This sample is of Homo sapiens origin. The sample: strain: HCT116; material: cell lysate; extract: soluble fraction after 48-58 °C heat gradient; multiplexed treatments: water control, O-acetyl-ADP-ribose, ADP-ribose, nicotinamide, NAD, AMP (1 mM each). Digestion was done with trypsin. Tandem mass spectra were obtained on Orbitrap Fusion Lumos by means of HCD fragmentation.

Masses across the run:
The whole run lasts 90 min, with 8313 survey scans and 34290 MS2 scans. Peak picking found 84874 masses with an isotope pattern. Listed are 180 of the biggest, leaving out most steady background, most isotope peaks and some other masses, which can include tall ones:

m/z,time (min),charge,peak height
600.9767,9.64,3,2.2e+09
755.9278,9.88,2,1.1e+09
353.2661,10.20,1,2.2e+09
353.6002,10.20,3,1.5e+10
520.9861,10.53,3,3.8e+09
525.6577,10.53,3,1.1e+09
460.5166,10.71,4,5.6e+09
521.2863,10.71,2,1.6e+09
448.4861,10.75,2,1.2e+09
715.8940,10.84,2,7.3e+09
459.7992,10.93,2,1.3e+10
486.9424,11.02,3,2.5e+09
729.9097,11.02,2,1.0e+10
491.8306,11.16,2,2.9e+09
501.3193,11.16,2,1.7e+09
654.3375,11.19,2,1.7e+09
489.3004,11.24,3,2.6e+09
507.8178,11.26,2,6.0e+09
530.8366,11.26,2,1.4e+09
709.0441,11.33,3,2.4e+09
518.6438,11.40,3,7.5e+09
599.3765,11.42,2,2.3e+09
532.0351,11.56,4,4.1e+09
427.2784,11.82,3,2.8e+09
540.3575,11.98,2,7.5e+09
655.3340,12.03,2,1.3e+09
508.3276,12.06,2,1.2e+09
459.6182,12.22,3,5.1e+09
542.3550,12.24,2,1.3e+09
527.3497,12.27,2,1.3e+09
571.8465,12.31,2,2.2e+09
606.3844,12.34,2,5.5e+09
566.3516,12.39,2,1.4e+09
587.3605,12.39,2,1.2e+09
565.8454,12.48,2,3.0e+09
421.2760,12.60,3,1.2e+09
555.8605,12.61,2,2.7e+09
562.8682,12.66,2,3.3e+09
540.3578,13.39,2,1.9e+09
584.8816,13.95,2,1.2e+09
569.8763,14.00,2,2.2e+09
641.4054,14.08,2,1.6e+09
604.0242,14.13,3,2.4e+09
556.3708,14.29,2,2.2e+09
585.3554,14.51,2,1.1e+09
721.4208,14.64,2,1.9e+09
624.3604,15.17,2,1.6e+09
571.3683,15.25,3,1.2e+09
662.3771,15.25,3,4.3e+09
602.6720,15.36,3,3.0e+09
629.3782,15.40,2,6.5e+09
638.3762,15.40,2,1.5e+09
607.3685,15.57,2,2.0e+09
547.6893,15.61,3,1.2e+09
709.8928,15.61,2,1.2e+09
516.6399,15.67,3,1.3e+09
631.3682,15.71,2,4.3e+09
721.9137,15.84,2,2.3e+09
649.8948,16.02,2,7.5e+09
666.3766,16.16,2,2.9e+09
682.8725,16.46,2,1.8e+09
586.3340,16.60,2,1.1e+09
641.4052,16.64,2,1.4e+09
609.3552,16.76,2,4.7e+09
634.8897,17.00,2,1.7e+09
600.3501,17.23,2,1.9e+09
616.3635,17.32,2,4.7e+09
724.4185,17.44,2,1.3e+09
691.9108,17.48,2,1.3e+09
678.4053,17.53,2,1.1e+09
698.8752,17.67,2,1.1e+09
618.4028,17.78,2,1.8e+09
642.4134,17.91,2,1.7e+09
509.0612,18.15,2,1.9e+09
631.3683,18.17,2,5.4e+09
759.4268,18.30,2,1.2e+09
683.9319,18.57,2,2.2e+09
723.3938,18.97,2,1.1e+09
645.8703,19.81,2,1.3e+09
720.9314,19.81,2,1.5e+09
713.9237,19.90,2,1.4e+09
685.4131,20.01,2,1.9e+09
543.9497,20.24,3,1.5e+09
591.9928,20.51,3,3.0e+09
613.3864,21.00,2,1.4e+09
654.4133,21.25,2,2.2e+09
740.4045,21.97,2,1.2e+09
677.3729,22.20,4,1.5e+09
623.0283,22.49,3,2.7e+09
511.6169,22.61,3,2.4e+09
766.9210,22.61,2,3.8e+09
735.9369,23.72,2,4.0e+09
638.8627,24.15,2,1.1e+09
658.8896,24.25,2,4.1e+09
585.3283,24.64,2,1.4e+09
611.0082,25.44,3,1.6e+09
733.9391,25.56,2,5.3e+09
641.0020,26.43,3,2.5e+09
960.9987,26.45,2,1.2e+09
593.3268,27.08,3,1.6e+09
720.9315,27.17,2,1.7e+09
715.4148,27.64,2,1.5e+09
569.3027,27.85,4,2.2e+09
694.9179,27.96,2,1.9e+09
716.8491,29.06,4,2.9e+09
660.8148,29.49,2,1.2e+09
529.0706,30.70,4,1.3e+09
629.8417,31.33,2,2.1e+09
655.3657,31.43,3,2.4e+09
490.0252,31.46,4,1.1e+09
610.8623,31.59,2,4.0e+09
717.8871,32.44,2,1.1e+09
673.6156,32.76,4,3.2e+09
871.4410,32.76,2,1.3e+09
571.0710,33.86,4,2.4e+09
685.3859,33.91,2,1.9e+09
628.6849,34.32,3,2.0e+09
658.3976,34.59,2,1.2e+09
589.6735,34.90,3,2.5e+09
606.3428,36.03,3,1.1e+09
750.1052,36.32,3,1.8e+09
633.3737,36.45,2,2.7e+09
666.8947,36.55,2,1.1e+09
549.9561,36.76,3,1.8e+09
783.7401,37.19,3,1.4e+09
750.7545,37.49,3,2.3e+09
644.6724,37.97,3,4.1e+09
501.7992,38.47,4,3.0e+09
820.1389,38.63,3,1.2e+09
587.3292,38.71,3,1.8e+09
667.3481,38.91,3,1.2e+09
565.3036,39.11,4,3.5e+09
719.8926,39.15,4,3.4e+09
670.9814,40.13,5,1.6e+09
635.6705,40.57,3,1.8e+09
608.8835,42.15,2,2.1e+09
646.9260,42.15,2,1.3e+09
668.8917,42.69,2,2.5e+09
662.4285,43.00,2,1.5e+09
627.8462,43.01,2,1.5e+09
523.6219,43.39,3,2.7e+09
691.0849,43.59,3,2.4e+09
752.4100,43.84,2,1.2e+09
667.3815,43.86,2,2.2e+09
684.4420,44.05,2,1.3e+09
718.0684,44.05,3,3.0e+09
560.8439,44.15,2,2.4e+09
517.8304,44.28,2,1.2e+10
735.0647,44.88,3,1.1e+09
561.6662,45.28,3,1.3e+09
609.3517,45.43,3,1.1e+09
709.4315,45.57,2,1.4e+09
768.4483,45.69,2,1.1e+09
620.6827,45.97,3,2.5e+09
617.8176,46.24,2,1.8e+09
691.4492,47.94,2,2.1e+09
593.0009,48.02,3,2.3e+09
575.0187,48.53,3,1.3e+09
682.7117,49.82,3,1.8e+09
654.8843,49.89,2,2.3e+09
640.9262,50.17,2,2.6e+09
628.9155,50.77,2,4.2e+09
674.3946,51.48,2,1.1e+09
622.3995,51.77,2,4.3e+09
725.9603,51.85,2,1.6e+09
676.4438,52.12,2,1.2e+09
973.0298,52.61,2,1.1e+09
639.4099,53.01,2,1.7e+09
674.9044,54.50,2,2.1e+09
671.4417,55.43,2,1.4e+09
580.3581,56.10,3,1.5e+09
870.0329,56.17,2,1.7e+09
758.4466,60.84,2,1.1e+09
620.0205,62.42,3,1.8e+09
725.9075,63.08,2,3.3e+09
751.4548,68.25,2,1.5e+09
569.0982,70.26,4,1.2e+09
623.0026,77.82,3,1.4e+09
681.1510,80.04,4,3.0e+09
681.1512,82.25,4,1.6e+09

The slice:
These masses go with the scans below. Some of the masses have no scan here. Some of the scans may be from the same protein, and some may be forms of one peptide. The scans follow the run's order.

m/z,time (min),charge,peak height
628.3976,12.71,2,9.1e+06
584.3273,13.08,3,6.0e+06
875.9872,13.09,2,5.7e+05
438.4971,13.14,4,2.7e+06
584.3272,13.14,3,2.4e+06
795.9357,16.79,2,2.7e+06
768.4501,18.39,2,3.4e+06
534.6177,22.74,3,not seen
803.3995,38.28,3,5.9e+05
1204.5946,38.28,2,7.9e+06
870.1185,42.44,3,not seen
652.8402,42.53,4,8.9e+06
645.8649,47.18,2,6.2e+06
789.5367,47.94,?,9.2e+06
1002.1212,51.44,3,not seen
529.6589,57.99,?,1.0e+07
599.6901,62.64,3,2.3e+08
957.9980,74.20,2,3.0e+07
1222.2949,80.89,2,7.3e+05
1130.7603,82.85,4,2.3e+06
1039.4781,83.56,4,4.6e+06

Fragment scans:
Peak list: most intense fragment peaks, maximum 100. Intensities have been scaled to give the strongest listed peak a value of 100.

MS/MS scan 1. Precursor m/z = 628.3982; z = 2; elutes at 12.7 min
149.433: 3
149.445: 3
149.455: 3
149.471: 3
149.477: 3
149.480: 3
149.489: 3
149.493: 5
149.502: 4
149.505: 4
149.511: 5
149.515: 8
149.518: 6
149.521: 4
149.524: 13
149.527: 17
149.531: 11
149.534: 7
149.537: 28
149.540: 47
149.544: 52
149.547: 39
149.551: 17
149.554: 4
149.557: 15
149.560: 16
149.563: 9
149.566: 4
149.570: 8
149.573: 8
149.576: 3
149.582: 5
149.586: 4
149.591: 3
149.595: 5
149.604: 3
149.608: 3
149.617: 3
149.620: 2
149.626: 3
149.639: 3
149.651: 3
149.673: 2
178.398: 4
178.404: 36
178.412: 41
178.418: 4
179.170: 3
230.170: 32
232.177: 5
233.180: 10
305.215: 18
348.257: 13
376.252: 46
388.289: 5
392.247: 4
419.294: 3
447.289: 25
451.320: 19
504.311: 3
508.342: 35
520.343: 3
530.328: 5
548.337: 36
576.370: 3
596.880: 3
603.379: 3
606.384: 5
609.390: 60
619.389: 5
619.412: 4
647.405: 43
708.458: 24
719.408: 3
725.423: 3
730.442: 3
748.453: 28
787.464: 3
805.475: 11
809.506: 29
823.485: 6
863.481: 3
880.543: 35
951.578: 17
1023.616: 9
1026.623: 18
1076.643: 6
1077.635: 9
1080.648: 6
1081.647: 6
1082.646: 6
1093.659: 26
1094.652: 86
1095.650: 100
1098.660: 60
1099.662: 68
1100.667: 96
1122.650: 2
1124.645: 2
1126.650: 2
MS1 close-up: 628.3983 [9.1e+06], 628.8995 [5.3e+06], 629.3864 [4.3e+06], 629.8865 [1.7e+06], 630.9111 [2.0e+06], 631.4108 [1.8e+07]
Call: (tmtpro)-AATVTGK(tmtpro)
Match confidence: 0.99
Fragment ions:
  451.320 y1
  508.342 y2
  609.390 y3
  708.458 y4
  809.506 y5
  880.543 y6
  376.252 b1
  447.289 b2
  548.337 b3
  647.405 b4
  748.453 b5
  805.475 b6
  530.328 b3-H2O
  730.442 b5-H2O
  787.464 b6-H2O
  348.257 a1
  419.294 a2
  520.343 a3
  619.412 a4
  619.389 p-H2O++
  305.215 tag ion

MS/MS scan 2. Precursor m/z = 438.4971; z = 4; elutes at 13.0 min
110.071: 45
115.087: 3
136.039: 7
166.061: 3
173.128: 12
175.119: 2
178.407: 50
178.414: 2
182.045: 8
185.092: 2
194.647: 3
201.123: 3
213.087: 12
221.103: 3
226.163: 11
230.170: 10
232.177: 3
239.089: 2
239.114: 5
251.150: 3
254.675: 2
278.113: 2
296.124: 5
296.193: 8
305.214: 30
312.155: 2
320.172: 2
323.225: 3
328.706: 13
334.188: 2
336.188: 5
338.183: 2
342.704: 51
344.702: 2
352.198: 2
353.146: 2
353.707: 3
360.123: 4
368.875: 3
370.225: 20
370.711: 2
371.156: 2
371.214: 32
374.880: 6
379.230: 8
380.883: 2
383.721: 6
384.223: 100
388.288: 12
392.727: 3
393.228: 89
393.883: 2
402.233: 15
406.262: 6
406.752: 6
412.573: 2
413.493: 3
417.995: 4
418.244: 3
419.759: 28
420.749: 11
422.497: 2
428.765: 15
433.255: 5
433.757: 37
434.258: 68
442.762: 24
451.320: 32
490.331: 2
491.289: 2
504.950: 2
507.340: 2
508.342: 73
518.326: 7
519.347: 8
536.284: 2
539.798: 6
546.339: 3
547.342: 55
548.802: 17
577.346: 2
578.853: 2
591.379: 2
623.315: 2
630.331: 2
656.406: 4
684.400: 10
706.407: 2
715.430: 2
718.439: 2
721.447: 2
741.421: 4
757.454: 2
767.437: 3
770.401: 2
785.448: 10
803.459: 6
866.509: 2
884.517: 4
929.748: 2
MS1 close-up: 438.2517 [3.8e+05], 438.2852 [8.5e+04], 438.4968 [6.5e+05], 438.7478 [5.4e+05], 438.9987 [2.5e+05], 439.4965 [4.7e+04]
Call: (tmtpro)-EIHTVPDM(ox)GK(tmtpro)
Match confidence: 0.99
Fragment ions:
  451.320 y1
  226.163 y1++
  508.342 y2
  254.675 y2++
  770.401 y4
  434.258 b1
  547.342 b2
  684.400 b3
  342.704 b3++
  785.448 b4
  393.228 b4++
  884.517 b5
  442.762 b5++
  491.289 b6++
  548.802 b7++
  490.331 y2-H2O
  591.379 y3-CH4SO
  706.407 y4-CH4SO
  803.459 y5-CH4SO
  767.437 b4-H2O
  384.223 b4-H2O++
  866.509 b5-H2O
  433.757 b5-H2O++
  539.798 b7-H2O++
  406.262 a1
  519.347 a2
  656.406 a3
  757.454 a4
  422.497 p-CH4SO++++
  173.128 internal TV-CO
  185.092 internal PD-CO
  201.123 internal TV
  213.087 internal PD
  221.103 internal HT-H2O
  239.114 internal HT
  251.150 internal IH
  312.155 internal VPD
  320.172 internal HTV-H2O
  334.188 internal IHT-H2O
  338.183 internal HTV
  352.198 internal IHT
  360.123 internal PDM(ox)
  110.071 imm. H
  305.214 tag ion

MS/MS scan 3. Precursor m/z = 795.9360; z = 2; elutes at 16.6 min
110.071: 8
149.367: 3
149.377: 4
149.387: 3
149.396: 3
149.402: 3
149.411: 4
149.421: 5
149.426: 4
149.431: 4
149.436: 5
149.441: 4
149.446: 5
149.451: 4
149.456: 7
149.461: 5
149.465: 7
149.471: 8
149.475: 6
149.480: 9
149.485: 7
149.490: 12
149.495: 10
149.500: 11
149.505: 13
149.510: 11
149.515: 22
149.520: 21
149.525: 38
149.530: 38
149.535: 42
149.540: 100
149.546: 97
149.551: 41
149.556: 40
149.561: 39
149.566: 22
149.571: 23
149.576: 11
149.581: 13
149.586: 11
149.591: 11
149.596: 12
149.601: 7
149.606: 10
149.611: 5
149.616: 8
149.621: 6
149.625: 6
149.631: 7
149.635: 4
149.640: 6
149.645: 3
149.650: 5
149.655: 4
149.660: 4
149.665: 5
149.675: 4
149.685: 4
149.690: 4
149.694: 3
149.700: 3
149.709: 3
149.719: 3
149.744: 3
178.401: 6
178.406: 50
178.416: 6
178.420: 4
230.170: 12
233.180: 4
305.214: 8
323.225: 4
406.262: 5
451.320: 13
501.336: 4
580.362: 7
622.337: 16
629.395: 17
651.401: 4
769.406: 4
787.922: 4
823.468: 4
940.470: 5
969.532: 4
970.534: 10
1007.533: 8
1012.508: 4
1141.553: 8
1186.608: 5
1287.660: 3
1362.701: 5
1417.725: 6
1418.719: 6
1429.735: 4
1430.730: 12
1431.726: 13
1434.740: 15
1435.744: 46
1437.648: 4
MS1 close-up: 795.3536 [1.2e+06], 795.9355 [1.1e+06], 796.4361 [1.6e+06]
Call: (tmtpro)-TTDFGNAEK(tmtpro)
Match confidence: 0.70
Fragment ions:
  451.320 y1
  580.362 y2
  651.401 y3
  969.532 y6
  406.262 b1
  622.337 b3
  769.406 b4
  940.470 b6
  305.214 tag ion

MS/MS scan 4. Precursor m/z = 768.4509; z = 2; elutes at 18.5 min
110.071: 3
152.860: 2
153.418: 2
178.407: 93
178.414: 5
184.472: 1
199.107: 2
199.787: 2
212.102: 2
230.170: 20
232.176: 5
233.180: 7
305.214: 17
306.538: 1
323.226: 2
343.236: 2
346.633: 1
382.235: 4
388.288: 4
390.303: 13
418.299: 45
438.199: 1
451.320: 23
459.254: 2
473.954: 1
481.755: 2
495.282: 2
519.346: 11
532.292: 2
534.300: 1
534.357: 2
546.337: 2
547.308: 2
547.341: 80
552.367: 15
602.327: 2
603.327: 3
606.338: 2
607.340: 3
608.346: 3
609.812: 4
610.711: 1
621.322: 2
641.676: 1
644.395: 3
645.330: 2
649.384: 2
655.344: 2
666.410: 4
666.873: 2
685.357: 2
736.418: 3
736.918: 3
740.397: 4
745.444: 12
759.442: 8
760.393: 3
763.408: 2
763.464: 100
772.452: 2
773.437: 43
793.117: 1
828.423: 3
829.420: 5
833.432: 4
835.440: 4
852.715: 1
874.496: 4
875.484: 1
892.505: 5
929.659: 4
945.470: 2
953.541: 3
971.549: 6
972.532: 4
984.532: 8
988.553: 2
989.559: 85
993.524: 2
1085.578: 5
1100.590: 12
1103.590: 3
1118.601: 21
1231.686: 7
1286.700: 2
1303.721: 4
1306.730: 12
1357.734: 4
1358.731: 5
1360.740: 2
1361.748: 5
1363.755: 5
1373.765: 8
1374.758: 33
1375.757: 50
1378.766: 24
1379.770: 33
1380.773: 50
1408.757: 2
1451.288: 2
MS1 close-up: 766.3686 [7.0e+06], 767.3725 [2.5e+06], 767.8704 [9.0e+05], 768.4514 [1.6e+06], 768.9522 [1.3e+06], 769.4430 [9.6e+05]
Call: (tmtpro)-LEPEPNTK(tmtpro)
Match confidence: 0.99
Fragment ions:
  451.320 y1
  552.367 y2
  666.410 y3
  763.464 y4
  382.235 y4++
  892.505 y5
  989.559 y6
  495.282 y6++
  1118.601 y7
  418.299 b1
  547.341 b2
  644.395 b3
  773.437 b4
  984.532 b6
  1085.578 b7
  534.357 y2-H2O
  649.384 y3-NH3
  874.496 y5-H2O
  875.484 y5-NH3
  971.549 y6-H2O
  972.532 y6-NH3
  1100.590 y7-H2O
  390.303 a1
  519.346 a2
  745.444 a4
  759.442 p-H2O++
  212.102 internal PN
  438.199 internal PEPN
  305.214 tag ion

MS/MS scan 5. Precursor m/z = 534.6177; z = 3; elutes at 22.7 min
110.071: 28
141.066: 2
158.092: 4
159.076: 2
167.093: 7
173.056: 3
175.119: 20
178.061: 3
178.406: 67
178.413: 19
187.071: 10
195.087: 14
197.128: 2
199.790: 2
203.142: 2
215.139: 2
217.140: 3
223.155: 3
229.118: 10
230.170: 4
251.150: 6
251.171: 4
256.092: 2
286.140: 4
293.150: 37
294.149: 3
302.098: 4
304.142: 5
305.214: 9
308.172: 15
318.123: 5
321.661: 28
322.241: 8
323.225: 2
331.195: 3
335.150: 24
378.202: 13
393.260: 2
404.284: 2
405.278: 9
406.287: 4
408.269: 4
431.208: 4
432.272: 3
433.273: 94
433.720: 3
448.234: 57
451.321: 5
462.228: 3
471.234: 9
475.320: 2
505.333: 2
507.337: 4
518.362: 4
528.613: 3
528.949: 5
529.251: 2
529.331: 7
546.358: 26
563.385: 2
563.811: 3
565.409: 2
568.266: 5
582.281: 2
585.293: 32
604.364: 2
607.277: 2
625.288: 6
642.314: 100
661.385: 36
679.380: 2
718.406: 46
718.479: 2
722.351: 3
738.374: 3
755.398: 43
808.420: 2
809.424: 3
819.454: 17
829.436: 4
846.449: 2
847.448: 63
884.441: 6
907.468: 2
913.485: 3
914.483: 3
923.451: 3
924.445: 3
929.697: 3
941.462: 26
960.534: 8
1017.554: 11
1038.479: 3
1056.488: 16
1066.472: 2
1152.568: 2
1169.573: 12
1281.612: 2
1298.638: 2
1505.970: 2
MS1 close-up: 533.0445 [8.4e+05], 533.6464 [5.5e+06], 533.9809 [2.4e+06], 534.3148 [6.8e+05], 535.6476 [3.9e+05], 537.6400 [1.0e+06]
Call: (tmtpro)-QLDGELGHLC(cam)R
Match confidence: 0.99
Fragment ions:
  175.119 y1
  335.150 y2
  448.234 y3
  585.293 y4
  293.150 y4++
  642.314 y5
  321.661 y5++
  755.398 y6
  378.202 y6++
  884.441 y7
  941.462 y8
  471.234 y8++
  1056.488 y9
  1169.573 y10
  433.273 b1
  546.358 b2
  661.385 b3
  718.406 b4
  847.448 b5
  960.534 b6
  1017.554 b7
  158.092 y1-NH3
  318.123 y2-NH3
  431.208 y3-NH3
  568.266 y4-NH3
  625.288 y5-NH3
  738.374 y6-NH3
  433.720 y7-H2O++
  923.451 y8-H2O
  462.228 y8-H2O++
  1038.479 y9-H2O
  529.331 b2-NH3
  829.436 b5-H2O
  405.278 a1
  518.362 a2
  819.454 a5
  528.613 p-H2O+++
  159.076 internal GE-CO
  167.093 internal GH-CO
  173.056 internal DG
  187.071 internal GE
  195.087 internal GH
  223.155 internal HL-CO
  229.118 internal LD
  251.150 internal HL
  286.140 internal LDG
  302.098 internal DGE
  308.172 internal LGH
  110.071 imm. H
  305.214 tag ion
  528.949 p-H2O+++ M+1

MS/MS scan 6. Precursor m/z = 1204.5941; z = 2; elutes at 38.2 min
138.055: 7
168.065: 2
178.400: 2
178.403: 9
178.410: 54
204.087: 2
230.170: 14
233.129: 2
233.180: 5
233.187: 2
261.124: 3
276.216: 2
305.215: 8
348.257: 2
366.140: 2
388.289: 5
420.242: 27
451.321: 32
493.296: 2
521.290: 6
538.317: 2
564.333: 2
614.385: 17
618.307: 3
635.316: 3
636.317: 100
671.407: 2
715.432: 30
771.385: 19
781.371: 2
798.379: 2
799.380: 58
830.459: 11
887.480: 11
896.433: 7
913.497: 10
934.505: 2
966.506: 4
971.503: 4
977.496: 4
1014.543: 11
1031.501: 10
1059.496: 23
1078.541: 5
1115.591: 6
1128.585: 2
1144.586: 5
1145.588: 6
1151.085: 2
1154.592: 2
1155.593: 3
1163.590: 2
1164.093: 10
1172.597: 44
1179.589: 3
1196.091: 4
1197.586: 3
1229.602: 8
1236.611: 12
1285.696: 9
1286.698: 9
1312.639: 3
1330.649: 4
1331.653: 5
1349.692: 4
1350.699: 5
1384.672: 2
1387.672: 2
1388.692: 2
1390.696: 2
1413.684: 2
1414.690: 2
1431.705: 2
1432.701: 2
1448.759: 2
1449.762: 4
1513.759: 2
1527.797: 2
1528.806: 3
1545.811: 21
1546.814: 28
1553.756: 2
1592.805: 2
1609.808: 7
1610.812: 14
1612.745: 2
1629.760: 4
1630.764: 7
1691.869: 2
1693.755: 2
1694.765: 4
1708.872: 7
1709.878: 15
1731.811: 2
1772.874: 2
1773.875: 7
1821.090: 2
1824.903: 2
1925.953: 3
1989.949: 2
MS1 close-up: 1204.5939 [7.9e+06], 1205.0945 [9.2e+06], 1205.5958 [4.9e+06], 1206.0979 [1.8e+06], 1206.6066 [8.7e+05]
Call: (tmtpro)-DTDYPYLGTTM(ox)DTYK(tmtpro)
Match confidence: 0.99
Fragment ions:
  451.321 y1
  614.385 y2
  715.432 y3
  830.459 y4
  977.496 y5
  1078.541 y6
  1179.589 y7
  1236.611 y8
  1349.692 y9
  1609.808 y11
  1772.874 y12
  420.242 b1
  521.290 b2
  636.317 b3
  799.380 b4
  896.433 b5
  1059.496 b6
  1229.602 b8
  1330.649 b9
  1431.705 b10
  1693.755 b12
  913.497 y5-CH4SO
  1014.543 y6-CH4SO
  1115.591 y7-CH4SO
  1285.696 y9-CH4SO
  1448.759 y10-CH4SO
  1545.811 y11-CH4SO
  1708.872 y12-CH4SO
  618.307 b3-H2O
  781.371 b4-H2O
  1312.639 b9-H2O
  1413.684 b10-H2O
  1629.760 b12-CH4SO
  493.296 a2
  771.385 a4
  1031.501 a6
  1172.597 p-CH4SO++
  1196.091 p-NH3++
  233.129 internal YP-CO
  261.124 internal YP
  305.215 tag ion
  1286.698 y9-CH4SO M+1
  1331.653 b9 M+1
  1350.699 y9 M+1
  1414.690 b10-H2O M+1
  1432.701 b10 M+1
  1546.814 y11-CH4SO M+1
  1610.812 y11 M+1
  1630.764 b12-CH4SO M+1
  1694.765 b12 M+1

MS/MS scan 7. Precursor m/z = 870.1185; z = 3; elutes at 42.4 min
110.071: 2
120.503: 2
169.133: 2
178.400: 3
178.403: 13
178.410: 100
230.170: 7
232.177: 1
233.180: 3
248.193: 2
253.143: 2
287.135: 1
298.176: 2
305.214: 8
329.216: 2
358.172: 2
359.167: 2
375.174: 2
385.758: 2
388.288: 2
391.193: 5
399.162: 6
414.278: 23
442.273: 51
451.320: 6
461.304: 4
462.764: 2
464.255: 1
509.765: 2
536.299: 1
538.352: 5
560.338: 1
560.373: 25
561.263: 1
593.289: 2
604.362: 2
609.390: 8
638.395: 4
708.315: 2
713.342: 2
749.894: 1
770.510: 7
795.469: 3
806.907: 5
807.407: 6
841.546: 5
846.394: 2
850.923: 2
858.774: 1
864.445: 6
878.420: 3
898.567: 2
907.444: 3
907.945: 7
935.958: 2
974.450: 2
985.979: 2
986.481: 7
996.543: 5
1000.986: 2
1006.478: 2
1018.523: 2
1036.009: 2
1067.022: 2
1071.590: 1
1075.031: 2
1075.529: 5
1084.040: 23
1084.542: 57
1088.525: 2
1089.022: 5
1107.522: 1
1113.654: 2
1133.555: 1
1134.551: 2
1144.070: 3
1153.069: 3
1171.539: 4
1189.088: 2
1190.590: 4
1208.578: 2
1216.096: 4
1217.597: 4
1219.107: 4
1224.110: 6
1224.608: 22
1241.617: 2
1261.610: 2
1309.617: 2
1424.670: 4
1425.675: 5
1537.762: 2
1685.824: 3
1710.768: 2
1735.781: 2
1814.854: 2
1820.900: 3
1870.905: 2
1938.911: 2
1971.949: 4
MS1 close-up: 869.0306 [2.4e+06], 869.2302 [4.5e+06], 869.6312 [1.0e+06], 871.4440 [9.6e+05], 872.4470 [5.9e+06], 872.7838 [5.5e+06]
Call: (tmtpro)-HPVTGQFLYQDSNWASK(tmtpro) plus a sodium ion in place of a proton (+21.982 Da), site not determined
Match confidence: 0.90
Fragment ions:
  451.320 y1
  538.352 y2
  609.390 y3
  795.469 y4
  996.543 y6
  1133.555 y7
  1261.610 y8
  1424.670 y9
  1537.762 y10
  985.979 y14++
  1084.040 y16++
  442.273 b1
  638.395 b3
  462.764 b6++
  1071.590 b7
  536.299 b7++
  806.907 b11++
  907.444 b13++
  1036.009 b15++
  1075.031 y16-H2O++
  1075.529 y16-NH3++
  414.278 a1
  864.445 p-NH3+++
  287.135 internal TGQ
  298.176 internal PVT
  110.071 imm. H
  305.214 tag ion
  807.407 b11++ M+1
  1084.542 y16++ M+1
  1425.675 y9 M+1

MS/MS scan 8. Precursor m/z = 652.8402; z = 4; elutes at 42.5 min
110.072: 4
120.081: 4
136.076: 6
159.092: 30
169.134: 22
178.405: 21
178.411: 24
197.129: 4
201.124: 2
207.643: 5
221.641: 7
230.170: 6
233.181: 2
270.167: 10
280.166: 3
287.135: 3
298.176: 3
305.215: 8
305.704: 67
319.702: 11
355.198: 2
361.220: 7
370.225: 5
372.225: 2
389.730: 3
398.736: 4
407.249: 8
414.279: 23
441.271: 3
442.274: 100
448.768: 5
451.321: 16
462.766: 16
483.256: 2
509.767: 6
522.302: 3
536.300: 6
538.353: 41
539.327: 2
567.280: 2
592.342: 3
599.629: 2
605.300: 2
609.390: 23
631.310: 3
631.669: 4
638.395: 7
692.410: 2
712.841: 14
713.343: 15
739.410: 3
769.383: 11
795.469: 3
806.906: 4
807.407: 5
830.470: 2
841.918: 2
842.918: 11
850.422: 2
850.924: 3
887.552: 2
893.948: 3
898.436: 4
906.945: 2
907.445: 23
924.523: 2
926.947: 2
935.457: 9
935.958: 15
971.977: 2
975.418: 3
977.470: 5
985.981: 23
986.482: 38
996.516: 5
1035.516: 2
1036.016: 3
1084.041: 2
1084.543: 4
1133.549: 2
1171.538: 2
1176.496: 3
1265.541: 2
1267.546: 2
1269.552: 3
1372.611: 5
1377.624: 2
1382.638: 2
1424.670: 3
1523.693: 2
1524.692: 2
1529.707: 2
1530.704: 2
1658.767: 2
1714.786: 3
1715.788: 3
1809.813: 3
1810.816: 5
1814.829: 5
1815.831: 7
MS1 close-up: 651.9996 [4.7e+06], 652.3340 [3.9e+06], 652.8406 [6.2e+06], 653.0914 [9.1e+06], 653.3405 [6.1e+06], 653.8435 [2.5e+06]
The same neutral mass as scan 7, in a different charge state and at about the same time. Shared peaks include scan 7's y1, y2, y3, y4, y7, y9, y14++ and y16++.
Call: (tmtpro)-HPVTGQFLYQDSNWASK(tmtpro) plus a sodium ion in place of a proton (+21.982 Da), site not determined
Match confidence: 0.90
Fragment ions:
  451.321 y1
  538.353 y2
  609.390 y3
  795.469 y4
  1133.549 y7
  567.280 y7++
  631.310 y8++
  1424.670 y9
  712.841 y9++
  769.383 y10++
  842.918 y11++
  906.945 y12++
  935.457 y13++
  985.981 y14++
  1035.516 y15++
  1084.041 y16++
  442.274 b1
  221.641 b1++
  539.327 b2
  270.167 b2++
  638.395 b3
  319.702 b3++
  370.225 b4++
  398.736 b5++
  924.523 b6
  462.766 b6++
  536.300 b7++
  806.906 b11++
  850.422 b12++
  907.445 b13++
  926.947 y13-NH3++
  977.470 y14-NH3++
  361.220 b4-H2O++
  389.730 b5-H2O++
  841.918 b12-NH3++
  898.436 b13-H2O++
  414.279 a1
  169.134 internal PV-CO
  197.129 internal PV
  201.124 internal VT
  280.166 internal PVT-H2O
  287.135 internal TGQ
  298.176 internal PVT
  355.198 internal PVTG
  483.256 internal PVTGQ
  110.072 imm. H
  120.081 imm. F
  136.076 imm. Y
  159.092 imm. W
  305.215 tag ion
  713.343 y9++ M+1
  807.407 b11++ M+1
  850.924 b12++ M+1
  935.958 y13++ M+1
  986.482 y14++ M+1
  1036.016 y15++ M+1
  1084.543 y16++ M+1

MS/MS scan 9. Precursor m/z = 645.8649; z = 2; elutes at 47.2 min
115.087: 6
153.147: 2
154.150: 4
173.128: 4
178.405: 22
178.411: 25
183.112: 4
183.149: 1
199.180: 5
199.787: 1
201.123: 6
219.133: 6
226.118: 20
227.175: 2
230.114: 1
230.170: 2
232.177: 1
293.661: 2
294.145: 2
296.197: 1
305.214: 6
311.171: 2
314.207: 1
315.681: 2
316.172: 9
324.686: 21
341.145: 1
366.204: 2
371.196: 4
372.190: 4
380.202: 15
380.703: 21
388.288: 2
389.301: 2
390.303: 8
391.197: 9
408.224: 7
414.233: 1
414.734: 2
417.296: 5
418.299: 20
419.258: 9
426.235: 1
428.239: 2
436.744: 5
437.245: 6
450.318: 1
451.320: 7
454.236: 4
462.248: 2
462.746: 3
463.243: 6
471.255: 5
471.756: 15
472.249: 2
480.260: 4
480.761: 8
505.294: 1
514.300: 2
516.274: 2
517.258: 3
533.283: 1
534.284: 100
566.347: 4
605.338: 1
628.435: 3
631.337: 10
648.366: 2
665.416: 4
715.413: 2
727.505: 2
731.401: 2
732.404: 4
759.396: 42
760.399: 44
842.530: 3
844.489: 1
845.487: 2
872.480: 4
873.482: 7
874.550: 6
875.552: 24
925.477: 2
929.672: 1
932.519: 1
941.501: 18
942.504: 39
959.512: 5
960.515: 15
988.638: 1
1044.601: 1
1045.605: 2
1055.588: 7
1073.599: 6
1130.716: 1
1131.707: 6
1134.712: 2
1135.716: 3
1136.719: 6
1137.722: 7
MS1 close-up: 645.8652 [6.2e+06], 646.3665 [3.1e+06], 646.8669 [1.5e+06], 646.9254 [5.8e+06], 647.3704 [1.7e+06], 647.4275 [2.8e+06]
Call: (tmtpro)-NDPQLSLIS
Match confidence: 0.99
Fragment ions:
  219.133 y2
  419.258 b1
  534.284 b2
  631.337 b3
  759.396 b4
  872.480 b5
  959.512 b6
  201.123 y2-H2O
  314.207 y3-H2O
  516.274 b2-H2O
  517.258 b2-NH3
  941.501 b6-H2O
  731.401 a4
  844.489 a5
  341.145 internal DPQ
  426.235 internal PQLS
  305.214 tag ion

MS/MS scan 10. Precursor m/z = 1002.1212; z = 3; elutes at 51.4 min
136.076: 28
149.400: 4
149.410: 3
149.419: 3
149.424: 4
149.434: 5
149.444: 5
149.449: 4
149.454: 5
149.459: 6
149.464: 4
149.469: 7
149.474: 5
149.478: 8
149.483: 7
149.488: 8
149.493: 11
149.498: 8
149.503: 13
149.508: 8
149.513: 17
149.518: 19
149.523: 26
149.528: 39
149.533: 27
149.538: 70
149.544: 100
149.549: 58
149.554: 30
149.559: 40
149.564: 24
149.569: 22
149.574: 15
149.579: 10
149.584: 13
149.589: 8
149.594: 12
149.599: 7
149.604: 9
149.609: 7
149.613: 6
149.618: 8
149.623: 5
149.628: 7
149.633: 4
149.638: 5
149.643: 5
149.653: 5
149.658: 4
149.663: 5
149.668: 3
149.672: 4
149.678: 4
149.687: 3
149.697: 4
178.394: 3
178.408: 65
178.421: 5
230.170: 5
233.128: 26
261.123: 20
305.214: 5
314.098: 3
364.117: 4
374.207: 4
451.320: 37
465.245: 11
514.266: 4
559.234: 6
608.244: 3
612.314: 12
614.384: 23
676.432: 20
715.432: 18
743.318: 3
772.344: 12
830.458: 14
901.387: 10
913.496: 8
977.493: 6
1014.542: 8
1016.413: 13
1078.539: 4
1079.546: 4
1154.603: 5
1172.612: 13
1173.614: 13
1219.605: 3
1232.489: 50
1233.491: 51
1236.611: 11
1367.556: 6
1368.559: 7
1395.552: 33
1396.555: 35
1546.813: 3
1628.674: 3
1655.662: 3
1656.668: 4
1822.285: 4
Against scan 6, this peptide measures about 596.17 Da heavier. Shared peaks include scan 6's y1, y2, y3, y4, y5, y6 and y8. Shifted by that mass: scan 6's b1 to 1016.413 (b5 here), b3 to 1232.489 (b7 here), b4 to 1395.552 (b8 here), b6 to 1655.662 (b10 here).
Call: (tmtpro)-C(cam)FC(cam)EDTDYPYLGTTM(ox)DTYK(tmtpro)
Match confidence: 0.99
Fragment ions:
  451.320 y1
  614.384 y2
  715.432 y3
  830.458 y4
  977.493 y5
  1078.539 y6
  1236.611 y8
  465.245 b1
  612.314 b2
  772.344 b3
  901.387 b4
  1016.413 b5
  1232.489 b7
  1395.552 b8
  1655.662 b10
  913.496 y5-CH4SO
  1014.542 y6-CH4SO
  1172.612 y8-CH4SO
  1367.556 a8
  364.117 internal TM(ox)D
  374.207 internal PYL
  136.076 imm. Y
  305.214 tag ion
  1079.546 y6 M+1
  1173.614 y8-CH4SO M+1
  1233.491 b7 M+1
  1368.559 a8 M+1
  1396.555 b8 M+1
  1656.668 b10 M+1

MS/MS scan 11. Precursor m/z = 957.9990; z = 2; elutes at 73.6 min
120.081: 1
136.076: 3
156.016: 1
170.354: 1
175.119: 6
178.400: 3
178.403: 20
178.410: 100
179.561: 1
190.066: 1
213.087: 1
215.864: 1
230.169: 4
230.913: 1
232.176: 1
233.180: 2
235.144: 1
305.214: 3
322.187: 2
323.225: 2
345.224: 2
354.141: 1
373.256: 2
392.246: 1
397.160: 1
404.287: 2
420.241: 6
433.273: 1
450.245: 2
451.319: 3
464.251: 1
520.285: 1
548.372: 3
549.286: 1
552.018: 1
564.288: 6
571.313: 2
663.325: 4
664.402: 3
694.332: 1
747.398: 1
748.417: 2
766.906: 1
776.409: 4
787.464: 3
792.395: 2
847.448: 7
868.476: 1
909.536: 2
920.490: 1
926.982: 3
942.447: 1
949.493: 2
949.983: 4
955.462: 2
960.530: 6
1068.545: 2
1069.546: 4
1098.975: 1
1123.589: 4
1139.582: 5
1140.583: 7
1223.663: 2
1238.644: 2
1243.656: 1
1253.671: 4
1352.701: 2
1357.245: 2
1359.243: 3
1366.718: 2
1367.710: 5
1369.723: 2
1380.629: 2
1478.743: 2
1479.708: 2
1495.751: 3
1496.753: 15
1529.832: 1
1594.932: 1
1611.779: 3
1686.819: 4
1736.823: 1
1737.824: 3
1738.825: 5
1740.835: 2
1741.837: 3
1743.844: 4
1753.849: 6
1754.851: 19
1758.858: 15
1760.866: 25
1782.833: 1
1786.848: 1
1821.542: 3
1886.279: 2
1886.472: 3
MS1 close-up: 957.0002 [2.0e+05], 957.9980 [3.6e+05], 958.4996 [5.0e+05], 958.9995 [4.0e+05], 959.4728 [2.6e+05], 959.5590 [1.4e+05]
Call: (tmtpro)-DENLALYVENQFR
Match confidence: 0.99
Fragment ions:
  175.119 y1
  322.187 y2
  450.245 y3
  564.288 y4
  792.395 y6
  955.462 y7
  1068.545 y8
  1139.582 y9
  1366.718 y11
  1495.751 y12
  420.241 b1
  549.286 b2
  663.325 b3
  776.409 b4
  847.448 b5
  960.530 b6
  1123.589 b7
  392.246 a1
  748.417 a4
  120.081 imm. F
  136.076 imm. Y
  305.214 tag ion

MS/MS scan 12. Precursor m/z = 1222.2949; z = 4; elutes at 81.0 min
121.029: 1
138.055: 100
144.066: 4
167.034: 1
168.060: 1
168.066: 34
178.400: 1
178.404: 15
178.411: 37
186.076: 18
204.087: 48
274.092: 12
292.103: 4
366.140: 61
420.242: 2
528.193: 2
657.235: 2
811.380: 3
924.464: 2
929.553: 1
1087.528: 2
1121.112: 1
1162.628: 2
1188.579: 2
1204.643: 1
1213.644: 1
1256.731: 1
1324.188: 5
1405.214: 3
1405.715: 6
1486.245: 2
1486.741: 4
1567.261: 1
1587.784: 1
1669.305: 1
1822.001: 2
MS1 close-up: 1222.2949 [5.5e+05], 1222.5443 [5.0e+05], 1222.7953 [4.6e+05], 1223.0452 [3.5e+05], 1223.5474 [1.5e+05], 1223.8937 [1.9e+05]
Call: (tmtpro)-DFEDLYTPVN(HexNAc6Hex7NeuAc1)GSIVIVR isolated at M+1
Match confidence: 0.90
Fragment ions:
  420.242 b1
  811.380 b4
  924.464 b5
  1087.528 b6
  1188.579 b7
  138.055 HexNAc fragment
  144.066 HexNAc fragment
  168.066 HexNAc-2H2O
  186.076 HexNAc-H2O
  204.087 HexNAc
  274.092 NeuAc-H2O
  292.103 NeuAc
  366.140 HexHexNAc
  528.193 Hex2HexNAc
  657.235 HexHexNAcNeuAc
  1121.112 Y0++
  1324.188 Y2++
  1405.214 Y3++
  1486.245 Y4++
  1567.261 Y5++
  1405.715 Y3++ M+1
  1486.741 Y4++ M+1

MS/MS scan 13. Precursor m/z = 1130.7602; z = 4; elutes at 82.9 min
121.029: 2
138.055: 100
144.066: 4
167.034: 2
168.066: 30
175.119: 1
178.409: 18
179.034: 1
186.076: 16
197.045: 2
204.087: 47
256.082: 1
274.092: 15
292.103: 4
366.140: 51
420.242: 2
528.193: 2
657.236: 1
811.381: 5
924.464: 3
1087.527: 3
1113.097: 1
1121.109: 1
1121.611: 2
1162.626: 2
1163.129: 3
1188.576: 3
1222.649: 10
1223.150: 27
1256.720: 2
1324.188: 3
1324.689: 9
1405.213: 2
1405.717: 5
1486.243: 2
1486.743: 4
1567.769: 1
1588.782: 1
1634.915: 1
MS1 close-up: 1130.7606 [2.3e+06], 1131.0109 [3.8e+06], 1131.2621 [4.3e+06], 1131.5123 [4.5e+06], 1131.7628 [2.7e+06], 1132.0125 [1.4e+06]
Call: (tmtpro)-DFEDLYTPVN(HexNAc5Hex6NeuAc1)GSIVIVR
Match confidence: 0.90
Fragment ions:
  175.119 y1
  420.242 b1
  811.381 b4
  924.464 b5
  1087.527 b6
  1188.576 b7
  138.055 HexNAc fragment
  144.066 HexNAc fragment
  168.066 HexNAc-2H2O
  186.076 HexNAc-H2O
  204.087 HexNAc
  274.092 NeuAc-H2O
  292.103 NeuAc
  366.140 HexHexNAc
  528.193 Hex2HexNAc
  657.236 HexHexNAcNeuAc
  1121.109 Y0++
  1222.649 Y1++
  1324.188 Y2++
  1405.213 Y3++
  1486.243 Y4++
  1121.611 Y0++ M+1
  1223.150 Y1++ M+1
  1324.689 Y2++ M+1
  1405.717 Y3++ M+1
  1486.743 Y4++ M+1

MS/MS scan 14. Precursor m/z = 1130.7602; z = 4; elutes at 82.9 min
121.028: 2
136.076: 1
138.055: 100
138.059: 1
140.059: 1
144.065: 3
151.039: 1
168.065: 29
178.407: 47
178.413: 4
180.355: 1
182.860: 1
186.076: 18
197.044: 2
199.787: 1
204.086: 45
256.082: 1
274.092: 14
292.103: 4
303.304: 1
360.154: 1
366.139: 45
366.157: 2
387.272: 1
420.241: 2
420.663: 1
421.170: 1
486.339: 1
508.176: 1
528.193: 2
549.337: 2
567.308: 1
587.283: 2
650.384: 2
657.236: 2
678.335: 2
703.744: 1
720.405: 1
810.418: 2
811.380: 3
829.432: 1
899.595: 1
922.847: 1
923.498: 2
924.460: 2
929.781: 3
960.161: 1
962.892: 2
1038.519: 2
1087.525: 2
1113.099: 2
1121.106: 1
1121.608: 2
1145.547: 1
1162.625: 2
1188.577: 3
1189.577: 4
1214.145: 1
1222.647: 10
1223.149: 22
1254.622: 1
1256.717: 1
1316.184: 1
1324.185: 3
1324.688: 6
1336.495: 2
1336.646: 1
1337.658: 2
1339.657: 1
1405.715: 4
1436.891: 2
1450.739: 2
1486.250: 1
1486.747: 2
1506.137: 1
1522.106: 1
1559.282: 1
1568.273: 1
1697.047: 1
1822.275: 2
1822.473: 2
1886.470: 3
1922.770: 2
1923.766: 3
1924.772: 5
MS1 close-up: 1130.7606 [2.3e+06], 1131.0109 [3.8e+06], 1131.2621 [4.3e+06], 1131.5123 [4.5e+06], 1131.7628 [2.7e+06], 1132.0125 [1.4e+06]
Call: (tmtpro)-DFEDLYTPVN(HexNAc5Hex6NeuAc1)GSIVIVR
Match confidence: 0.90
Fragment ions:
  387.272 y3
  486.339 y4
  420.241 b1
  567.308 b2
  811.380 b4
  924.460 b5
  1087.525 b6
  1188.577 b7
  678.335 b3-H2O
  138.055 HexNAc fragment
  144.065 HexNAc fragment
  168.065 HexNAc-2H2O
  186.076 HexNAc-H2O
  204.086 HexNAc
  274.092 NeuAc-H2O
  292.103 NeuAc
  366.139 HexHexNAc
  528.193 Hex2HexNAc
  657.236 HexHexNAcNeuAc
  1121.106 Y0++
  1222.647 Y1++
  1324.185 Y2++
  1486.250 Y4++
  136.076 imm. Y
  1121.608 Y0++ M+1
  1189.577 b7 M+1
  1223.149 Y1++ M+1
  1324.688 Y2++ M+1
  1486.747 Y4++ M+1

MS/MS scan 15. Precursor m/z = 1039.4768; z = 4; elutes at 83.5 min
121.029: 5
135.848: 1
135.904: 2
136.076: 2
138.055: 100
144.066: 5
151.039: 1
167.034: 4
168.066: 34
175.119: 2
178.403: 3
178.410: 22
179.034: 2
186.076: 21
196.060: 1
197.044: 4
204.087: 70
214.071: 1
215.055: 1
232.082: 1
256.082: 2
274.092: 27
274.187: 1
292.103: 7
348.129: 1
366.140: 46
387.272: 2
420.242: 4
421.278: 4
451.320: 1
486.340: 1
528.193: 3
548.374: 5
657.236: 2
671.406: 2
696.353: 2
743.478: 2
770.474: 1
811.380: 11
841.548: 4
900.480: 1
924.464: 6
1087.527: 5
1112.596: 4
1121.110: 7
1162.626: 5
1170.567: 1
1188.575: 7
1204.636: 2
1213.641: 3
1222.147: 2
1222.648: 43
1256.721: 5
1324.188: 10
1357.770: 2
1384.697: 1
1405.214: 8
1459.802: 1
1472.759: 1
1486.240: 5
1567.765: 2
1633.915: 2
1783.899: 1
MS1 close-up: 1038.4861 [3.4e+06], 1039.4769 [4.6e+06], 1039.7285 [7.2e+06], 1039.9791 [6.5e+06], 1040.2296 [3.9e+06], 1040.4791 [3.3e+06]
Call: (tmtpro)-DFEDLYTPVN(HexNAc4Hex5NeuAc1)GSIVIVR
Match confidence: 0.90
Fragment ions:
  175.119 y1
  274.187 y2
  387.272 y3
  486.340 y4
  743.478 y7
  420.242 b1
  696.353 b3
  811.380 b4
  924.464 b5
  1087.527 b6
  1188.575 b7
  1384.697 b9
  1170.567 b7-H2O
  138.055 HexNAc fragment
  144.066 HexNAc fragment
  168.066 HexNAc-2H2O
  186.076 HexNAc-H2O
  204.087 HexNAc
  274.092 NeuAc-H2O
  292.103 NeuAc
  366.140 HexHexNAc
  528.193 Hex2HexNAc
  657.236 HexHexNAcNeuAc
  1121.110 Y0++
  1222.648 Y1++
  1324.188 Y2++
  1405.214 Y3++
  1486.240 Y4++
  136.076 imm. Y

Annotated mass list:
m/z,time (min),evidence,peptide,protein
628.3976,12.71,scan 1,(tmtpro)-AATVTGK(tmtpro),TFRC
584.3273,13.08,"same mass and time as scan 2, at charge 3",(tmtpro)-EIHTVPDM(ox)GK(tmtpro),PTPA
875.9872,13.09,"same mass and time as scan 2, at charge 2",(tmtpro)-EIHTVPDM(ox)GK(tmtpro),PTPA
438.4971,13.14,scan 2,(tmtpro)-EIHTVPDM(ox)GK(tmtpro),PTPA
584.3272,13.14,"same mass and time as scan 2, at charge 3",(tmtpro)-EIHTVPDM(ox)GK(tmtpro),PTPA
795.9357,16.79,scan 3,(tmtpro)-TTDFGNAEK(tmtpro) (uncertain),"TFRC, if the peptide is right"
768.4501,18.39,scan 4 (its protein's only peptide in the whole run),(tmtpro)-LEPEPNTK(tmtpro),STX18 (rests on one peptide)
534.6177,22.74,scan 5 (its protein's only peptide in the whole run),(tmtpro)-QLDGELGHLC(cam)R,GTPBP3 (rests on one peptide)
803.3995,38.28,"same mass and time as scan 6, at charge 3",(tmtpro)-DTDYPYLGTTM(ox)DTYK(tmtpro),TFRC
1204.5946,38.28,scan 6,(tmtpro)-DTDYPYLGTTM(ox)DTYK(tmtpro),TFRC
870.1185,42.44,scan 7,"(tmtpro)-HPVTGQFLYQDSNWASK(tmtpro), carrying a sodium ion in place of a proton (+21.982 Da) at an undetermined site",TFRC
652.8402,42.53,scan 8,(tmtpro)-HPVTGQFLYQDSNWASK(tmtpro) with a sodium ion in place of a proton (+21.982 Da); the site is not settled,TFRC
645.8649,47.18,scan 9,(tmtpro)-NDPQLSLIS,STAM
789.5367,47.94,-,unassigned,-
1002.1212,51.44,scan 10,(tmtpro)-C(cam)FC(cam)EDTDYPYLGTTM(ox)DTYK(tmtpro),TFRC
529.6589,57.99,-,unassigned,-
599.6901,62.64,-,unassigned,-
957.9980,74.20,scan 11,(tmtpro)-DENLALYVENQFR,TFRC
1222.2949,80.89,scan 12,(tmtpro)-DFEDLYTPVN(HexNAc6Hex7NeuAc1)GSIVIVR isolated at M+1,TFRC
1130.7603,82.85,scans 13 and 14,(tmtpro)-DFEDLYTPVN(HexNAc5Hex6NeuAc1)GSIVIVR,TFRC
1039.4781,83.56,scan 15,(tmtpro)-DFEDLYTPVN(HexNAc4Hex5NeuAc1)GSIVIVR,TFRC

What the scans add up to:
- Scans 1, 6, 7, 8, 10, 11, 12, 13, 14 and 15: 6 peptides of Transferrin receptor protein 1 (TFRC, P02786). These scans cover residues 162-174, 225-231, 242-258, 515-531 and 556-574 of its 760 residues. Scan 3 may belong here too.